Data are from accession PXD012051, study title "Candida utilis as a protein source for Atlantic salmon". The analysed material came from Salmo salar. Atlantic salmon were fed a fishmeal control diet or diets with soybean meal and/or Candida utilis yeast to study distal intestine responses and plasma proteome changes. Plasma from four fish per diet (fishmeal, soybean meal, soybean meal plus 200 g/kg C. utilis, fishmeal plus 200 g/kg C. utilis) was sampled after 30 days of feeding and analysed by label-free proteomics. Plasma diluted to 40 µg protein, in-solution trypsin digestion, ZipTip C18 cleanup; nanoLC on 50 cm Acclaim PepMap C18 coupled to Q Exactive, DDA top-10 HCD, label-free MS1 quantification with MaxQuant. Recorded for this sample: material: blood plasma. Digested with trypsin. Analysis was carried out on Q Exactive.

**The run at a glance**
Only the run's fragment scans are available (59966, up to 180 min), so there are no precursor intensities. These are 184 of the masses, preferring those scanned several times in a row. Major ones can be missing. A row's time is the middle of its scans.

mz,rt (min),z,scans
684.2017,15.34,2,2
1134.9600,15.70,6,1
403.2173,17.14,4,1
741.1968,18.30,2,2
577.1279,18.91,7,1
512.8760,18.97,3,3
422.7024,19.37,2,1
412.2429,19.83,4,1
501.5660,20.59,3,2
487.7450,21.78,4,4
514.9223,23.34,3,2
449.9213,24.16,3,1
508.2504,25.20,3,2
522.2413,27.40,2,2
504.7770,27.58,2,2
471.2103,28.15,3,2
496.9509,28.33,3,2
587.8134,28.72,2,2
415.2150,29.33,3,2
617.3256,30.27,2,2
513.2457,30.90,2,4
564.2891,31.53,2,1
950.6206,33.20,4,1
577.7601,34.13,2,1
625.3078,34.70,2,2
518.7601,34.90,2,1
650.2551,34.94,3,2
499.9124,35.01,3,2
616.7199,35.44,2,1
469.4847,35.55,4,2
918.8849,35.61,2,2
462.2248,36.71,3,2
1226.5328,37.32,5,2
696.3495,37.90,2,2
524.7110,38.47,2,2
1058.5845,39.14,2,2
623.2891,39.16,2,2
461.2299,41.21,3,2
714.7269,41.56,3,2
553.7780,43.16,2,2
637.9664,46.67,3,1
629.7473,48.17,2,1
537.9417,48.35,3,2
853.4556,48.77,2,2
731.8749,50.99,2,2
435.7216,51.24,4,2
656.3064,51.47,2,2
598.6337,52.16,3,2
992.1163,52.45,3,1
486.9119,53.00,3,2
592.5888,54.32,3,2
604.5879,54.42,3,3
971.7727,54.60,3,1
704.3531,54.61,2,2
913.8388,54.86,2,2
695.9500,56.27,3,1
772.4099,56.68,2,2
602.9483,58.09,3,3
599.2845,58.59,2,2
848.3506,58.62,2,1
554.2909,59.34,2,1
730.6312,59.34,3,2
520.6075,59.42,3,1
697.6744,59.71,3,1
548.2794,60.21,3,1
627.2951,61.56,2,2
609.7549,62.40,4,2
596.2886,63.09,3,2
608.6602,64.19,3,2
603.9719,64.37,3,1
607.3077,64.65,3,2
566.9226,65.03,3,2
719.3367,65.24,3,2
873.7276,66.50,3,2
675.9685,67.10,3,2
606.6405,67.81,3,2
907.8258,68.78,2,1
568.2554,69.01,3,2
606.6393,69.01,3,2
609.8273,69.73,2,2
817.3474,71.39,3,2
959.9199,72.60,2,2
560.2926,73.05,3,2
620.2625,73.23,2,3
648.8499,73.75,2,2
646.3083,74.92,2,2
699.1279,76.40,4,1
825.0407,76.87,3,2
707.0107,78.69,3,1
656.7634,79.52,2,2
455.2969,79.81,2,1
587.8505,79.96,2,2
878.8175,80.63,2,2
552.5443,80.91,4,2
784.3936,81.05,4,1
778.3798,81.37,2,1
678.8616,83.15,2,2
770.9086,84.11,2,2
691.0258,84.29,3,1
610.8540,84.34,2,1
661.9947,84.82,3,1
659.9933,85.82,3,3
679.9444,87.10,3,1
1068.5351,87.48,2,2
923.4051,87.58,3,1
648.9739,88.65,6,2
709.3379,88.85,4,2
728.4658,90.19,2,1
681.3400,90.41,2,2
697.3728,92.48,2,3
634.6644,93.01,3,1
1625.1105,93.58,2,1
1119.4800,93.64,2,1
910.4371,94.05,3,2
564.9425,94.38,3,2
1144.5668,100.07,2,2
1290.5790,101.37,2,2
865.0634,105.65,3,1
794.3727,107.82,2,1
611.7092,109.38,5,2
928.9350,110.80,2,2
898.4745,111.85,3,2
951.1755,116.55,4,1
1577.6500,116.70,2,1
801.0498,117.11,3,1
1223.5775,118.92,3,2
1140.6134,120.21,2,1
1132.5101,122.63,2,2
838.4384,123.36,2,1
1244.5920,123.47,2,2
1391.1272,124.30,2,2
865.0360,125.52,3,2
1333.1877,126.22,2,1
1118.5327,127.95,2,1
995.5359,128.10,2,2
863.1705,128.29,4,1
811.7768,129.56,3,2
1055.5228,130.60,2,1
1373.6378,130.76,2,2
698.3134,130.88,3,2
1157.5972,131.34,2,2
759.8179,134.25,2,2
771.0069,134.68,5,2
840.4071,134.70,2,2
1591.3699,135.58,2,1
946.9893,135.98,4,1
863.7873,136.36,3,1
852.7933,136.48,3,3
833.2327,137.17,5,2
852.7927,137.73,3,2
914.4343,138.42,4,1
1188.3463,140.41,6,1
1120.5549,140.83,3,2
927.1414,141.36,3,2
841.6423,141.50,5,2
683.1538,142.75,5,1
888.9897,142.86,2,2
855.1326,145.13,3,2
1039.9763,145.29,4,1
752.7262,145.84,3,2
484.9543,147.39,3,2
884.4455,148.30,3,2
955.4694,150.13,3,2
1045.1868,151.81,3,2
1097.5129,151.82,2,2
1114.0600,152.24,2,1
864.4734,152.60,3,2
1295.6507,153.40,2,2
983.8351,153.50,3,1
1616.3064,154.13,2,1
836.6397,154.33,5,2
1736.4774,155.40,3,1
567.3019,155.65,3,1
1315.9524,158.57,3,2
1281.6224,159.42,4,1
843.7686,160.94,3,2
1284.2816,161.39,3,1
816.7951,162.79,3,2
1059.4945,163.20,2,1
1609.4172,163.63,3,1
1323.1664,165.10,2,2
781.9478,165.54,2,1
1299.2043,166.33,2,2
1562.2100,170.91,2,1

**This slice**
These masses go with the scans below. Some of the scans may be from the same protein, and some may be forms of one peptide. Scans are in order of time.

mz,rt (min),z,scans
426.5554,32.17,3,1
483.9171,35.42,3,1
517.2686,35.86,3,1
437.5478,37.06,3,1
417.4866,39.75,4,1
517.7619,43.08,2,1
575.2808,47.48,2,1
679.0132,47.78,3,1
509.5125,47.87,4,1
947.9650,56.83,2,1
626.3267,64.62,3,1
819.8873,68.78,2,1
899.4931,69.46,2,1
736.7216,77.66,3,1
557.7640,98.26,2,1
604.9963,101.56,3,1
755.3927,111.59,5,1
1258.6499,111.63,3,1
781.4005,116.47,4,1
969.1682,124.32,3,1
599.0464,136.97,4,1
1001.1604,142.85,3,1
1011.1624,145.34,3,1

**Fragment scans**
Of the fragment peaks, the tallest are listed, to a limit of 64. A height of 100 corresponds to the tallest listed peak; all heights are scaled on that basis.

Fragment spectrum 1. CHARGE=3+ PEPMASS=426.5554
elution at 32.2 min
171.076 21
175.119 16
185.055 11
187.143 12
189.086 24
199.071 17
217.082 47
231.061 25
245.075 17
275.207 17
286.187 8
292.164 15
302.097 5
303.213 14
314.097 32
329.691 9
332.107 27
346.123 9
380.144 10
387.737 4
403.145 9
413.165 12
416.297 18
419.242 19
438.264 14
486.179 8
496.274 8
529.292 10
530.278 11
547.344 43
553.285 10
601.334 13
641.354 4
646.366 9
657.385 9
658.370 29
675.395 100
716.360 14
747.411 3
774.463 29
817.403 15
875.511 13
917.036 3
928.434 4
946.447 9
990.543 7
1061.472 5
Putative IDs:
1. TADDTVQMIRK (99%)
Ions assigned: 189.086 = int DT-CO; 199.071 = int DT-H2O; 217.082 = int DT; 231.061 = int DD; 286.187 = y2-NH3; 302.097 = int ADD; 303.213 = y2; 314.097 = int DDT-H2O; 329.691 = y5-NH3++; 332.107 = int DDT; 387.737 = y6++; 403.145 = b4; 416.297 = y3; 438.264 = y7++; 486.179 = b5-H2O; 529.292 = int QMIR; 547.344 = y4; 553.285 = y9++; 658.370 = y5-NH3; 675.395 = y5; 774.463 = y6; 875.511 = y7; 990.543 = y8

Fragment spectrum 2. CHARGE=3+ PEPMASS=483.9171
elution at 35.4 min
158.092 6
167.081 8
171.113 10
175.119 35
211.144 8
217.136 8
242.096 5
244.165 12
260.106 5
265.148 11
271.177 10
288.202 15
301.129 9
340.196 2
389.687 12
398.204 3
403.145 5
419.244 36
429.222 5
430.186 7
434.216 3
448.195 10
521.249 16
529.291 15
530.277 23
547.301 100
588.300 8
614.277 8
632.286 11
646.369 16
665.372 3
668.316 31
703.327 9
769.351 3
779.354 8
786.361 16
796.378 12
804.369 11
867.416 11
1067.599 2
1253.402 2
Putative IDs:
1. ATKTADDTVQMIR (99%)
Ions assigned: 158.092 = y1-NH3; 175.119 = y1; 260.106 = int QM; 271.177 = y2-NH3; 288.202 = y2; 403.145 = int TADD; 419.244 = y3; 529.291 = y4-H2O; 530.277 = y4-NH3; 547.301 = y4; 588.300 = b6; 646.369 = y5; 703.327 = b7; 786.361 = b8-H2O; 804.369 = b8

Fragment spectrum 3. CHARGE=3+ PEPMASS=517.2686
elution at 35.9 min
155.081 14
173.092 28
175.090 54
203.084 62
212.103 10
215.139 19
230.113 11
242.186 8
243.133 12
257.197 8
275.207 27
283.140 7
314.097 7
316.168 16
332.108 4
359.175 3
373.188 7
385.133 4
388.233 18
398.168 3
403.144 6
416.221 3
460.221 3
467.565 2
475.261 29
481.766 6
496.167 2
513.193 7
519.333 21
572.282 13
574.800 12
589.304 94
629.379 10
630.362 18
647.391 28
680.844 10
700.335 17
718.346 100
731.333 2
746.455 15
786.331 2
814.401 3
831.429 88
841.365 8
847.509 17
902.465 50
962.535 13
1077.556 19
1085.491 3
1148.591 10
Putative IDs:
1. ATQTADDTVQMIKK (99%)
Ions assigned: 155.081 = b2-H2O; 173.092 = b2; 257.197 = y2-H2O; 275.207 = y2; 283.140 = b3-H2O; 314.097 = int DDT-H2O; 332.108 = int DDT; 359.175 = int VQM; 373.188 = int QMI; 403.144 = int TADD; 460.221 = int TVQM; 481.766 = y8++; 519.333 = y4; 574.800 = y10++; 630.362 = y5-NH3; 647.391 = y5; 680.844 = y12-NH3++; 746.455 = y6; 786.331 = b8-H2O; 847.509 = y7; 962.535 = y8; 1077.556 = y9; 1148.591 = y10
Looks chimeric with: MALENSGVGR (2+), giving 203.084 = b2; 316.168 = b3; 475.261 = y5; 589.304 = y6; 718.346 = y7; 831.429 = y8; 902.465 = y9

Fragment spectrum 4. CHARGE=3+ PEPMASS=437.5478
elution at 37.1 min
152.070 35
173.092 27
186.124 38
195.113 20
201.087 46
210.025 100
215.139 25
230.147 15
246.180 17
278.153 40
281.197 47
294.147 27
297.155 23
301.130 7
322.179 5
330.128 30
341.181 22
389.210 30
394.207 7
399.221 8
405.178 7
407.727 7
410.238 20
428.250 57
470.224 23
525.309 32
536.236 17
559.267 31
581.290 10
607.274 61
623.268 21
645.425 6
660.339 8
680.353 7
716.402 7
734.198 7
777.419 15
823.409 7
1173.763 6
Putative IDs:
1. GKLEPYAEEM[+15.9949]K (99%)
Ions assigned: 186.124 = b2; 230.147 = y2-CH4SO; 281.197 = b3-H2O; 294.147 = y2; 330.128 = int AEE; 405.178 = y3-H2O; 410.238 = b4-H2O; 428.250 = b4; 623.268 = y5

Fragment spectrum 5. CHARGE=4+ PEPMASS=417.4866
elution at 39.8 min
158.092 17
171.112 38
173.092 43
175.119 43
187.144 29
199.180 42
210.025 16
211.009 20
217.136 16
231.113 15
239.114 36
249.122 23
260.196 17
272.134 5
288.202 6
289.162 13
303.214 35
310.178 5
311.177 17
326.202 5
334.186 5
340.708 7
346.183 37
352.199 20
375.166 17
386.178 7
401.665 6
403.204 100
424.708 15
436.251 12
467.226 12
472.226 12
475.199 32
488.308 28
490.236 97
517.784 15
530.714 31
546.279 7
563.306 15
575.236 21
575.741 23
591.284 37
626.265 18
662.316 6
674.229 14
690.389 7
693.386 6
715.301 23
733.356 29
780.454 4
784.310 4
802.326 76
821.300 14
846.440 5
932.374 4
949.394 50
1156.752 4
Putative IDs:
1. LITHLDKIAATSGGNR (99%)
Ions assigned: 158.092 = y1-NH3; 175.119 = y1; 199.180 = a2; 272.134 = y2-NH3; 289.162 = y2; 334.186 = int ITH-H2O; 346.183 = y3; 352.199 = int ITH; 386.178 = y4-NH3; 403.204 = y4; 467.226 = int THLD; 472.226 = y5-H2O; 490.236 = y5; 591.284 = y6; 662.316 = y7; 693.386 = b6; 733.356 = y8; 846.440 = y9

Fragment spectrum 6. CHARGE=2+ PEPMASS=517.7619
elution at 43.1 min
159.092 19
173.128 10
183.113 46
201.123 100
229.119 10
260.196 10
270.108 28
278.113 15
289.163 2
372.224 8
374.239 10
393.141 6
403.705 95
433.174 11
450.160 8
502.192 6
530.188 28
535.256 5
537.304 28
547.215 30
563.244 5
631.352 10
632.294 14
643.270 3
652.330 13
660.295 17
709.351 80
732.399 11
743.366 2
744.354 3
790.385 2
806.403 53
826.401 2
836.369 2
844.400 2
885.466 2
Putative IDs:
1. EVPGDYNIK (99%)
Ions assigned: 201.123 = a2; 229.119 = b2; 260.196 = y2; 270.108 = int PGD; 278.113 = int YN; 374.239 = y3; 393.141 = int DYN; 403.705 = y7++; 433.174 = int PGDY; 450.160 = int GDYN; 537.304 = y4; 547.215 = int PGDYN; 643.270 = b6-H2O; 652.330 = y5; 660.295 = int PGDYNI; 709.351 = y6; 806.403 = y7

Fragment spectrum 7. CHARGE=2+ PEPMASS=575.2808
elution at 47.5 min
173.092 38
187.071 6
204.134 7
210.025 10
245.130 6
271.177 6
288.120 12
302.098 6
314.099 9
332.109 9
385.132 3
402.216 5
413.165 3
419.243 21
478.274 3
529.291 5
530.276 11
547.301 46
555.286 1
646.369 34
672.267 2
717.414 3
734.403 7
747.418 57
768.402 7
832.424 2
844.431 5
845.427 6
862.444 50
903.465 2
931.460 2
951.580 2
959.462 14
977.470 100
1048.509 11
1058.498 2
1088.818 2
Compared with scan 1, this peptide measures about 128.10 Da lighter. Shifted by that mass: that scan's y4 to 419.243 (y3 here), y5 to 547.301 (y4 here), y6 to 646.369 (y5 here), y7 to 747.418 (y6 here), y8 to 862.444 (y7 here).
Putative IDs:
1. TADDTVQMIR (99%)
Ions assigned: 173.092 = b2; 187.071 = int AD; 245.130 = int MI; 271.177 = y2-NH3; 288.120 = b3; 302.098 = int ADD; 314.099 = int DDT-H2O; 332.109 = int DDT; 385.132 = b4-H2O; 402.216 = y3-NH3; 419.243 = y3; 529.291 = y4-H2O; 530.276 = y4-NH3; 547.301 = y4; 646.369 = y5; 747.418 = y6; 844.431 = y7-H2O; 862.444 = y7; 959.462 = y8-H2O; 977.470 = y8; 1048.509 = y9

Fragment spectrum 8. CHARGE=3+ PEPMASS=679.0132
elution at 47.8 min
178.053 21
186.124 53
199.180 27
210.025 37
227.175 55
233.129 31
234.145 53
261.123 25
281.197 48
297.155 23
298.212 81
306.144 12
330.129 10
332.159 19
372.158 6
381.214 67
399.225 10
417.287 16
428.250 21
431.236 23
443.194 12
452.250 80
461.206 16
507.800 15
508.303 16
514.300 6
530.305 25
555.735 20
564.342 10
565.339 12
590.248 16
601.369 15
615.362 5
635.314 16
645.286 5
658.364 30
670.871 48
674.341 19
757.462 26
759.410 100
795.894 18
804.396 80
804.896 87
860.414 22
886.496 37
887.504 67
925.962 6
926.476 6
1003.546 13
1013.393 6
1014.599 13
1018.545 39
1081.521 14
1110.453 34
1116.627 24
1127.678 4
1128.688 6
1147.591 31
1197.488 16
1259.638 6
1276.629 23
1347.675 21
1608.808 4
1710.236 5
Relative to scan 4, the neutral mass is about 724.40 Da heavier. The peaks in common include that scan's b2 and b4. Shifted by that mass: scan 4's y2 to 1018.545 (y8 here), y5 to 1347.675 (y11 here).
Putative IDs:
1. GKLEPYAEEMKTQVQQR (99%)
Ions assigned: 186.124 = b2; 281.197 = b3-H2O; 330.129 = int AEE; 332.159 = int PYA; 428.250 = b4; 431.236 = y3; 461.206 = int EPYA; 530.305 = y4; 590.248 = int PYAEE; 658.364 = y5; 674.341 = y11++; 759.410 = b7; 804.396 = y13++; 804.896 = y13++ iso1; 860.414 = y14-NH3++; 887.504 = y7; 1018.545 = y8; 1147.591 = y9; 1276.629 = b11; 1347.675 = y11

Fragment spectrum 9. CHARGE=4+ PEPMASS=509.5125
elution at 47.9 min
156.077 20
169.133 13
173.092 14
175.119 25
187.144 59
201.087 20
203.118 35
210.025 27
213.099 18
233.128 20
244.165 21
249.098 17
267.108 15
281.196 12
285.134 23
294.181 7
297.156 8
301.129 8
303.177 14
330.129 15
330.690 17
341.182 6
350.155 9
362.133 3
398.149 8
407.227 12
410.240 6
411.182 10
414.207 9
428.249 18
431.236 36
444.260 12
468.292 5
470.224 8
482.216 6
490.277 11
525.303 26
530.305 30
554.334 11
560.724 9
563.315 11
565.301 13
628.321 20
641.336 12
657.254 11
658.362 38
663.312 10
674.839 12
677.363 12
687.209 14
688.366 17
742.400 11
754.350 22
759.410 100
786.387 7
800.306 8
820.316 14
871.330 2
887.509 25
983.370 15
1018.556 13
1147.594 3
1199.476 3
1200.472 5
Same neutral mass as scan 8, at another charge and at about the same time. Shared peaks include scan 8's b4, b7, y3, y4, y5, y7, y8 and y9.
Putative IDs:
1. GKLEPYAEEMKTQVQQR (99%)
Ions assigned: 175.119 = y1; 281.196 = b3-H2O; 303.177 = y2; 330.129 = int AEE; 410.240 = b4-H2O; 414.207 = y3-NH3; 428.249 = b4; 431.236 = y3; 444.260 = y7++; 525.303 = b5; 530.305 = y4; 565.301 = y9-H2O++; 641.336 = y5-NH3; 658.362 = y5; 688.366 = b6; 759.410 = b7; 887.509 = y7; 1018.556 = y8; 1147.594 = y9

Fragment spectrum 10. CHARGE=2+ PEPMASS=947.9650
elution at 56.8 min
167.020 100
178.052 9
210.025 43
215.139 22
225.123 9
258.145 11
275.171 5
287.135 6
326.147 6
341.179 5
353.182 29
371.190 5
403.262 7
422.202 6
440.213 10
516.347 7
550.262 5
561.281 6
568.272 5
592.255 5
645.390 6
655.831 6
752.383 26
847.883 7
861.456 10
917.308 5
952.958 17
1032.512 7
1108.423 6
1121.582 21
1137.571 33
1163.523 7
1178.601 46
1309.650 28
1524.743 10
Putative IDs:
1. ELQSQMGPYTDELKQK (99%)
Ions assigned: 215.139 = a2; 225.123 = b2-H2O; 258.145 = y2-NH3; 275.171 = y2; 353.182 = b3-H2O; 371.190 = b3; 403.262 = y3; 440.213 = b4-H2O; 516.347 = y4; 568.272 = b5-H2O; 645.390 = y5; 861.456 = y7; 1121.582 = y9; 1178.601 = y10; 1309.650 = y11; 1524.743 = y13

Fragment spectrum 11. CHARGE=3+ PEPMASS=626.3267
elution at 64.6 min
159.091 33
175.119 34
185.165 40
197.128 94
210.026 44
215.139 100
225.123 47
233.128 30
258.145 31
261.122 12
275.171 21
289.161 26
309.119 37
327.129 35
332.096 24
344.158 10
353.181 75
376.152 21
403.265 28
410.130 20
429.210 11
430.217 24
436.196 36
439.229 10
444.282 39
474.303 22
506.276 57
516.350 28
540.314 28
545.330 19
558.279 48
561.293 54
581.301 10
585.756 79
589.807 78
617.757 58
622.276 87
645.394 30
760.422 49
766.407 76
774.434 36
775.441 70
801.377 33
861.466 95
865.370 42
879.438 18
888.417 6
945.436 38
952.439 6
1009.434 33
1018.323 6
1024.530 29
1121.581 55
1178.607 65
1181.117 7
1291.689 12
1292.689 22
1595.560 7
Putative IDs:
1. ELQSQLGPYTDELKQK (99%)
Ions assigned: 215.139 = a2; 225.123 = b2-H2O; 258.145 = y2-NH3; 275.171 = y2; 344.158 = int QSQ; 353.181 = b3-H2O; 403.265 = y3; 516.350 = y4; 561.293 = y9++; 581.301 = y10-NH3++; 589.807 = y10++; 645.394 = y5; 760.422 = y6; 861.466 = y7; 1024.530 = y8; 1121.581 = y9; 1178.607 = y10; 1291.689 = y11

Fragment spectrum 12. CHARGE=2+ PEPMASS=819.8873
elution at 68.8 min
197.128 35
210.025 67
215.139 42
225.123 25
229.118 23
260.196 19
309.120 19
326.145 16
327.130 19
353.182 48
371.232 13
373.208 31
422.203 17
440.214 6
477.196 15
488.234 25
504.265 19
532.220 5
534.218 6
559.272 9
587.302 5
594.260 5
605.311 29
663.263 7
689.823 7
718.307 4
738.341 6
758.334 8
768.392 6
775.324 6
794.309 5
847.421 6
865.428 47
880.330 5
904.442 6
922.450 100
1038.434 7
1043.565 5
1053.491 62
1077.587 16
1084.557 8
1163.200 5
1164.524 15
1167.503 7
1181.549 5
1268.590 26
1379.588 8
Relative to scan 10, this peptide measures about 256.16 Da lighter. Moved by the same mass: that scan's y4 to 260.196 (y2 here), y7 to 605.311 (y5 here), y9 to 865.428 (y7 here), y10 to 922.450 (y8 here), y11 to 1053.491 (y9 here).
Putative IDs:
1. ELQSQMGPYTDELK (99%)
Ions assigned: 215.139 = a2; 225.123 = b2-H2O; 260.196 = y2; 353.182 = b3-H2O; 371.232 = y3-H2O; 440.214 = b4-H2O; 477.196 = int PYTD; 504.265 = y4; 587.302 = y5-H2O; 605.311 = y5; 689.823 = y12-H2O++; 847.421 = y7-H2O; 865.428 = y7; 904.442 = y8-H2O; 922.450 = y8; 1053.491 = y9; 1164.524 = y10-NH3; 1181.549 = y10; 1268.590 = y11; 1379.588 = b12

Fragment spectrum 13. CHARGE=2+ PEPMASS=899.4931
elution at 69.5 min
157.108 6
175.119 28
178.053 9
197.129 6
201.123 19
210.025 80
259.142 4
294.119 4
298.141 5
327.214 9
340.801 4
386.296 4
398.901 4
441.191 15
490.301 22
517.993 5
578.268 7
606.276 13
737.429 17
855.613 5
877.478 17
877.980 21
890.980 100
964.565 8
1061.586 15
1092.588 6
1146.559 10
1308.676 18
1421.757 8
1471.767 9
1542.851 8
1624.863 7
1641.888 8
Putative IDs:
1. RVAPLAENLQSELTTR (90%)
Ions assigned: 157.108 = y1-H2O; 175.119 = y1; 259.142 = y2-NH3; 327.214 = b3; 490.301 = y4; 737.429 = b7; 890.980 = parent-NH3++; 964.565 = b9; 1308.676 = b12; 1421.757 = b13; 1471.767 = y13; 1624.863 = y15-NH3; 1641.888 = y15

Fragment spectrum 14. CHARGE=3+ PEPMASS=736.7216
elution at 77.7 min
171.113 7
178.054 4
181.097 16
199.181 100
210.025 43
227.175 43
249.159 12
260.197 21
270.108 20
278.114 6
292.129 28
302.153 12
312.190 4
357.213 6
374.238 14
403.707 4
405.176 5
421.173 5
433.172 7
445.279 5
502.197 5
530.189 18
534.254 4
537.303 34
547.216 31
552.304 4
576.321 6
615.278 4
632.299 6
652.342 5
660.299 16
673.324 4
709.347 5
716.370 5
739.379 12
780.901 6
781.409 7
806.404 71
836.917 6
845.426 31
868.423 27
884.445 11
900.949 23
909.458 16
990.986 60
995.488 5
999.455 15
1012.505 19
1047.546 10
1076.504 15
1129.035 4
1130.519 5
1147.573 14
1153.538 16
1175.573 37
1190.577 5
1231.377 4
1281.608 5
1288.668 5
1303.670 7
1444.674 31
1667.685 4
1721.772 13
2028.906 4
Putative IDs:
1. LLYQEEQLREVPGDYNIK with an M+1 precursor (99%)
Ions assigned: 199.181 = a2; 227.175 = b2; 260.197 = y2; 270.108 = int PGD; 278.114 = int YN; 292.129 = int YQ; 357.213 = y3-NH3; 374.238 = y3; 403.707 = y7++; 421.173 = int YQE; 433.172 = int PGDY; 534.254 = int LYQE; 537.303 = y4; 547.216 = int PGDYN; 652.342 = y5; 660.299 = int PGDYNI; 709.347 = y6; 716.370 = y12++; 780.901 = y13++; 781.409 = y13++ iso1; 806.404 = y7; 836.917 = y14-NH3++; 845.426 = y14++; 900.949 = y15-NH3++; 909.458 = y15++; 990.986 = y16++; 1047.546 = y17++

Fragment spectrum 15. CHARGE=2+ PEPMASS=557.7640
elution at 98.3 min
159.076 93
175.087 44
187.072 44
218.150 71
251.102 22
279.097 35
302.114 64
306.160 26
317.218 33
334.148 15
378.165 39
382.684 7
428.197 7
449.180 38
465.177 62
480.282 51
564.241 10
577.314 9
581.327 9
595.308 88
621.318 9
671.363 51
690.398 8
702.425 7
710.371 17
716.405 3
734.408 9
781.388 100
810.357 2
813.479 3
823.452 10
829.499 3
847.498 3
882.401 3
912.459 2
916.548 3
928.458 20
Putative IDs:
1. DAFWDYVAK (99%)
Ions assigned: 159.076 = a2; 187.072 = b2; 218.150 = y2; 251.102 = int DY-CO; 279.097 = int DY; 302.114 = int WD; 317.218 = y3; 378.165 = int DYV; 382.684 = y6-NH3++; 449.180 = int FWD; 465.177 = int WDY; 480.282 = y4; 564.241 = int WDYV; 595.308 = y5; 781.388 = y6; 928.458 = y7

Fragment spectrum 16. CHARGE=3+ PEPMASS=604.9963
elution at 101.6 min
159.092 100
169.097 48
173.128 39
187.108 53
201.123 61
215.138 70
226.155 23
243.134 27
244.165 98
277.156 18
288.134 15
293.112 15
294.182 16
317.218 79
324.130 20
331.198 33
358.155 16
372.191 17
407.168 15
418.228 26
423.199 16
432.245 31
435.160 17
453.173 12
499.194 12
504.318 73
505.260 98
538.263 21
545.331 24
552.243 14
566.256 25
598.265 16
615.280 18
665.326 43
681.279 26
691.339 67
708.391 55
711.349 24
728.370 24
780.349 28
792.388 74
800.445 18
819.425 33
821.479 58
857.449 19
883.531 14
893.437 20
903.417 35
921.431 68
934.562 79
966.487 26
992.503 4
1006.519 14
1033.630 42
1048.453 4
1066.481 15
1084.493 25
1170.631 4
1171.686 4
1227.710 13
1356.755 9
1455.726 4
Putative IDs:
1. VDLEEGHVIIYIDGLK (50%)
2. VDLEEGHVIIYLDGLK (50%)
Ions assigned, assuming the first: 187.108 = a2; 317.218 = y3; 324.130 = int EGH; 423.199 = int EGHV; 432.245 = y4; 453.173 = int EEGH; 545.331 = y5; 708.391 = y6; 780.349 = b7; 821.479 = y7; 857.449 = y15++; 934.562 = y8; 992.503 = b9; 1033.630 = y9; 1227.710 = y11; 1356.755 = y12
Looks chimeric with: VTGWGNLYETWSSSPK (3+), giving 201.123 = b2; 244.165 = y2; 331.198 = y3; 418.228 = y4; 505.260 = y5; 691.339 = y6; 728.370 = b7; 792.388 = y7; 921.431 = y8; 1084.493 = y9

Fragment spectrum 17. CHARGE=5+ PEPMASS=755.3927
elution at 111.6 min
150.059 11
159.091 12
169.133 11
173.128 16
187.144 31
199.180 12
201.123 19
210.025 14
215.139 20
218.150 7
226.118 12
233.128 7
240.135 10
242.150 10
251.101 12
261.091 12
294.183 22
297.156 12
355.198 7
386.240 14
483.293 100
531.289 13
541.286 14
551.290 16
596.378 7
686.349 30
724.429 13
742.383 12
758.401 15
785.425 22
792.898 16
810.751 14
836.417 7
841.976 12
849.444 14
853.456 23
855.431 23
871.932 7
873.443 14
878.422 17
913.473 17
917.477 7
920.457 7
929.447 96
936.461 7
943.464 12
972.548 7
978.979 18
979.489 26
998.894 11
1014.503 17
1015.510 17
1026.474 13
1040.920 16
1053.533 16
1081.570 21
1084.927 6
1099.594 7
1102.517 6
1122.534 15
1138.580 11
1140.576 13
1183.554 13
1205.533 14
Putative IDs:
1. KSQLGQDVNDRITESADVASQYAISLQEQLPPAAK with an M+2 precursor (45%)
2. KSQLGQDVNDRITESADVASQYAISIQEQLPPAAK with an M+2 precursor (45%)
Ions assigned, assuming the first: 201.123 = y2-NH3; 218.150 = y2; 240.135 = int PAA; 242.150 = y5++; 386.240 = y4; 483.293 = y5; 596.378 = y6; 686.349 = y32^5; 724.429 = y7; 792.898 = b14++; 836.417 = b15++; 871.932 = b16++; 920.457 = b17-H2O++; 929.447 = b17++; 978.979 = b18++; 979.489 = b18++ iso1; 1014.503 = b19++

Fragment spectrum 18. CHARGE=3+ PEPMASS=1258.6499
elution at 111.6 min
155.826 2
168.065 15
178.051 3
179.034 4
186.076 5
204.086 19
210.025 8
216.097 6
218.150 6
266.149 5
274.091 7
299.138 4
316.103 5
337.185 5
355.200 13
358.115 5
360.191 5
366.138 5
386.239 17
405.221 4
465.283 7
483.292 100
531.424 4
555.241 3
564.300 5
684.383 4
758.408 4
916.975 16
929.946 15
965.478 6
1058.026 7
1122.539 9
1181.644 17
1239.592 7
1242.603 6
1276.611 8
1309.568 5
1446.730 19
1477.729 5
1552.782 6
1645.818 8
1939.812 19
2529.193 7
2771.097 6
Putative IDs:
1. KSQLGQDVN[+0.9840]DRITESADVASQYAISLQEQLPPAAK with an M+2 precursor (35%)
2. KSQLGQ[+0.9840]DVNDRITESADVASQYAISLQEQLPPAAK with an M+2 precursor (10%)
3. KSQ[+0.9840]LGQDVNDRITESADVASQYAISLQEQLPPAAK with an M+2 precursor (10%)
Ions assigned, assuming the first: 216.097 = int SQ; 218.150 = y2; 266.149 = int PPA; 337.185 = int PPAA; 386.239 = y4; 483.292 = y5; 929.946 = b17++; 1122.539 = b21++; 1181.644 = y11; 1239.592 = b23++; 1242.603 = b11

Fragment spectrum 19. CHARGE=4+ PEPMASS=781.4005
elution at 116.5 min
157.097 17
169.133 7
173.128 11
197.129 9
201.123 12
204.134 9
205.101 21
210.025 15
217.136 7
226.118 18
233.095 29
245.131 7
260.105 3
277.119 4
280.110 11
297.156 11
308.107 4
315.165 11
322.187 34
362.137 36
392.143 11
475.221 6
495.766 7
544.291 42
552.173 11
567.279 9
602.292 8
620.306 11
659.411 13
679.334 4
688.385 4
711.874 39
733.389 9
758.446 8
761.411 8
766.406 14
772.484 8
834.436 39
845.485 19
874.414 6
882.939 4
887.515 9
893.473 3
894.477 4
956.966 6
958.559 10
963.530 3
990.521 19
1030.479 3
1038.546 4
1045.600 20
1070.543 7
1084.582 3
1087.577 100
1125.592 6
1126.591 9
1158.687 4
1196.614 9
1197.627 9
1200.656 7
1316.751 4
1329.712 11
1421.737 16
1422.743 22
Putative IDs:
1. ITESADVASQYAVSLQEQLPPAAKDLM[+15.9949]TK with an M+2 precursor (55%)
Ions assigned: 197.129 = b2-H2O; 315.165 = int AKD; 495.766 = y9++; 544.291 = y10++; 733.389 = y6-H2O; 874.414 = b9; 893.473 = y8; 894.477 = y8 iso1; 990.521 = y9; 1070.543 = y10-NH3; 1087.577 = y10; 1200.656 = y11

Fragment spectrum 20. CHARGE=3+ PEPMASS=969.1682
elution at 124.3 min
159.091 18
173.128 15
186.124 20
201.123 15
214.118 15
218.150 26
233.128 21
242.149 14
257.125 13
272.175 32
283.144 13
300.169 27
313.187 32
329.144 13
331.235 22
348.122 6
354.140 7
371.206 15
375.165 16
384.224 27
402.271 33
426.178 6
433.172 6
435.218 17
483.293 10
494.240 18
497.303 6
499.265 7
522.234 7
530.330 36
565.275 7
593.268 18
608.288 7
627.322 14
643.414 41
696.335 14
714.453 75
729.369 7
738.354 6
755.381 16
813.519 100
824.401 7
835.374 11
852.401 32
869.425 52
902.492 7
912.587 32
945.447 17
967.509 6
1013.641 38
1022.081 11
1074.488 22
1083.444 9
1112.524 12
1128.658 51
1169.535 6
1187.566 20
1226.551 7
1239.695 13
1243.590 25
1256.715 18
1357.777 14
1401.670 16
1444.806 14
Putative IDs:
1. WLAQQQNPYGGFASTQDTVVALQALAK (99%)
Ions assigned: 159.091 = imm. W; 201.123 = y2-NH3; 218.150 = y2; 242.149 = int LQ; 257.125 = int QQ; 272.175 = a2; 300.169 = b2; 313.187 = int LAQ; 331.235 = y3; 371.206 = b3; 375.165 = int NPY; 384.224 = int ALQA; 402.271 = y4; 499.265 = b4; 522.234 = int PYGGF; 530.330 = y5; 593.268 = int PYGGFA; 627.322 = b5; 643.414 = y6; 714.453 = y7; 738.354 = b6-NH3; 755.381 = b6; 813.519 = y8; 852.401 = b7-NH3; 869.425 = b7; 912.587 = y9; 1013.641 = y10; 1112.524 = b9-NH3; 1128.658 = y11; 1169.535 = b10-NH3; 1226.551 = b11-NH3; 1239.695 = y12-NH3; 1243.590 = b11; 1256.715 = y12; 1357.777 = y13; 1444.806 = y14

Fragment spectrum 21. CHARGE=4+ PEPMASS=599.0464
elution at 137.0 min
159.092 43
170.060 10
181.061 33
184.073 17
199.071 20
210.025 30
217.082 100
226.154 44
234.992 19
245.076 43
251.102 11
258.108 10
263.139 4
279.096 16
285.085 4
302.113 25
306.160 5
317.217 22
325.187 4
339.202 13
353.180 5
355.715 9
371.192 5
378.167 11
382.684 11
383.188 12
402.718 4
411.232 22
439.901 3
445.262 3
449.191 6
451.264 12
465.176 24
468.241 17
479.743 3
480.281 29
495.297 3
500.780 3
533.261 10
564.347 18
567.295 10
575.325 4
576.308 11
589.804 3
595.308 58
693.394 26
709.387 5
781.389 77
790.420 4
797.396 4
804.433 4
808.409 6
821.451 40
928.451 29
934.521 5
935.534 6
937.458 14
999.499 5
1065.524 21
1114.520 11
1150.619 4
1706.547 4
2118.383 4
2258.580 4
Against scan 15, this peptide measures about 1278.64 Da heavier. Shared peaks include scan 15's y3, y4, y5, y6 and y7.
Putative IDs:
1. DEPKPQLEQLTDAFWDYVAK (99%)
Ions assigned: 159.092 = imm. W; 217.082 = a2; 226.154 = int PK; 245.076 = b2; 251.102 = int DY-CO; 258.108 = int EQ; 263.139 = int YV; 279.096 = int DY; 302.113 = int WD; 317.217 = y3; 339.202 = int PQL; 353.180 = int QLE-H2O; 371.192 = int QLE; 378.167 = int DYV; 382.684 = y6-NH3++; 451.264 = int PKPQ; 465.176 = int WDY; 468.241 = int PQLE; 480.281 = y4; 533.261 = b9++; 564.347 = int PKPQL; 589.804 = b10++; 595.308 = y5; 693.394 = int PKPQLE; 709.387 = int PQLEQL; 781.389 = y6; 808.409 = b7; 928.451 = y7; 937.458 = b8; 999.499 = y8; 1065.524 = b9; 1114.520 = y9

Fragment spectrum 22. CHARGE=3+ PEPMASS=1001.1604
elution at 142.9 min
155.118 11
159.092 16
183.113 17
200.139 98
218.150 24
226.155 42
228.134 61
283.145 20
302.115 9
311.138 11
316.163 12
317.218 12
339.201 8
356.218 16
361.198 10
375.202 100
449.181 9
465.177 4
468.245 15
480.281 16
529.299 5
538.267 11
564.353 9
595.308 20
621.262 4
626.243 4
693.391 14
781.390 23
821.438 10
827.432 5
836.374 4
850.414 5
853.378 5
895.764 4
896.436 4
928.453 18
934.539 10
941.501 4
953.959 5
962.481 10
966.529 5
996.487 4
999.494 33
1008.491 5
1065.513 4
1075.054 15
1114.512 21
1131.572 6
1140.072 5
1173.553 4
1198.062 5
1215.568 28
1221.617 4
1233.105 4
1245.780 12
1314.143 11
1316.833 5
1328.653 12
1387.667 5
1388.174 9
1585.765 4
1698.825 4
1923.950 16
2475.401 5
Relative to scan 21, the neutral mass is about 608.30 Da heavier. Recurring here: scan 21's y3, y4, y5, y6, y7, y8 and y9. Moved by the same mass: that scan's b2 to 853.378 (b7 here).
Putative IDs:
1. NLFYADEPKPQLEQLTDAFWDYVAK (99%)
Ions assigned: 159.092 = imm. W; 200.139 = a2; 218.150 = y2; 226.155 = int PK; 228.134 = b2; 283.145 = int FY-CO; 302.115 = int WD; 311.138 = int FY; 317.218 = y3; 339.201 = int PQL; 375.202 = b3; 449.181 = int FWD; 465.177 = int WDY; 468.245 = int PQLE; 480.281 = y4; 538.267 = b4; 564.353 = int PKPQL; 595.308 = y5; 693.391 = int PKPQLE; 781.390 = y6; 853.378 = b7; 928.453 = y7; 953.959 = y16-NH3++; 962.481 = y16++; 999.494 = y8; 1075.054 = y18++; 1114.512 = y9; 1215.568 = y10; 1314.143 = y22++; 1328.653 = y11; 1387.667 = y23++; 1388.174 = y23++ iso1; 1585.765 = y13; 1698.825 = y14; 1923.950 = y16

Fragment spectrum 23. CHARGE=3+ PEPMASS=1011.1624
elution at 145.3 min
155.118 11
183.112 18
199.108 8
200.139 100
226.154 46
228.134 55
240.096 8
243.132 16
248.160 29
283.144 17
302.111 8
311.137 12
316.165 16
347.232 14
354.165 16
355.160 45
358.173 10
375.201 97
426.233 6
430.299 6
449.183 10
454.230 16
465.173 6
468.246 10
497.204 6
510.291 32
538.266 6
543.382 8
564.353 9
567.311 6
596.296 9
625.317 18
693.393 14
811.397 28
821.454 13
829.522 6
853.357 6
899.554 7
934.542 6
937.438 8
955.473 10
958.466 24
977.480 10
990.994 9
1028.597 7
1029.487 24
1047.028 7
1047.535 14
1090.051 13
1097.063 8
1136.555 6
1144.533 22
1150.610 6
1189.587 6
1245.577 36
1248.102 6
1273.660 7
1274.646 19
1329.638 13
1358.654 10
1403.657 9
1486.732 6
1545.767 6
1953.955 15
Putative IDs:
1. NLFYADEPKPQLEQLTDAFWDYVTK (99%)
Ions assigned: 200.139 = a2; 226.154 = int PK; 228.134 = b2; 243.132 = int LE; 248.160 = y2; 283.144 = int FY-CO; 302.111 = int WD; 311.137 = int FY; 347.232 = y3; 358.173 = b3-NH3; 375.201 = b3; 449.183 = int FWD; 465.173 = int WDY; 468.246 = int PQLE; 497.204 = int FYAD; 510.291 = y4; 538.266 = b4; 564.353 = int PKPQL; 625.317 = y5; 693.393 = int PKPQLE; 811.397 = y6; 958.466 = y7; 977.480 = y16++; 1090.051 = y18++; 1144.533 = y9; 1245.577 = y10; 1358.654 = y11; 1486.732 = y12; 1545.767 = b13; 1953.955 = y16

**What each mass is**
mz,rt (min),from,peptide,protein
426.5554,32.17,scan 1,TADDTVQMIRK,APOA4
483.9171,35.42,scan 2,ATKTADDTVQMIR,APOA4
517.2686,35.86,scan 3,ATQTADDTVQMIKK,a variant or close relative of APOA4
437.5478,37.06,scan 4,GKLEPYAEEM[+15.9949]K,a variant or close relative of APOA4
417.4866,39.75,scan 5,LITHLDKIAATSGGNR,Alpha-2-macroglobulin isoform X1 (A0ABM3FAX4)
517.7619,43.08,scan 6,EVPGDYNIK,Alpha-2-macroglobulin isoform X1 (A0ABM3FAX4)
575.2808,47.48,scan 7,TADDTVQMIR,APOA4
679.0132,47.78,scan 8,GKLEPYAEEMKTQVQQR,a variant or close relative of APOA4
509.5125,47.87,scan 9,GKLEPYAEEMKTQVQQR,a variant or close relative of APOA4
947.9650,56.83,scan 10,ELQSQMGPYTDELKQK,a variant or close relative of APOA4
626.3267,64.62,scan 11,ELQSQLGPYTDELKQK,a variant or close relative of APOA4
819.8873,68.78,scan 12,ELQSQMGPYTDELK,a variant or close relative of APOA4
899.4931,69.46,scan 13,RVAPLAENLQSELTTR,a variant or close relative of APOA4
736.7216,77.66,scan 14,LLYQEEQLREVPGDYNIK with an M+1 precursor,Alpha-2-macroglobulin isoform X1 (A0ABM3FAX4)
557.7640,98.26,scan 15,DAFWDYVAK,APOA4
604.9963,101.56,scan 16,VDLEEGHVIIYIDGLK (I or L uncertain),Alpha-2-macroglobulin isoform X1 (A0ABM3FAX4)
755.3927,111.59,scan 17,KSQLGQDVNDRITESADVASQYAISLQEQLPPAAK with an M+2 precursor (I or L uncertain),APOA4
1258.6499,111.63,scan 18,KSQLGQDVN[+0.9840]DRITESADVASQYAISLQEQLPPAAK with an M+2 precursor (only a guess),"APOA4, if the peptide is right"
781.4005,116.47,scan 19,ITESADVASQYAVSLQEQLPPAAKDLM[+15.9949]TK with an M+2 precursor (uncertain),"a variant or close relative of APOA4, if the peptide is right"
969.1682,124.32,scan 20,WLAQQQNPYGGFASTQDTVVALQALAK,Alpha-2-macroglobulin isoform X1 (A0ABM3FAX4)
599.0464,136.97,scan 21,DEPKPQLEQLTDAFWDYVAK,APOA4
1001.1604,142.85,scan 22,NLFYADEPKPQLEQLTDAFWDYVAK,APOA4
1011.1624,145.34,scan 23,NLFYADEPKPQLEQLTDAFWDYVTK,a variant or close relative of APOA4

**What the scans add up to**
- Scans 1, 2, 3, 4, 7, 8, 9, 10, 11, 12, 13, 15, 17, 21, 22 and 23: 15 peptides of Apolipoprotein A-IV (APOA4, B5X8U6) or of its close relatives. Scans 18 and 19 may belong here too.
- Scans 5, 6, 14, 16 and 20: 5 peptides of Alpha-2-macroglobulin isoform X1 (LOC106612540, A0ABM3FAX4). These scans cover residues 1198-1213, 1260-1286, 1320-1337 and 1427-1442 of its 1496 residues.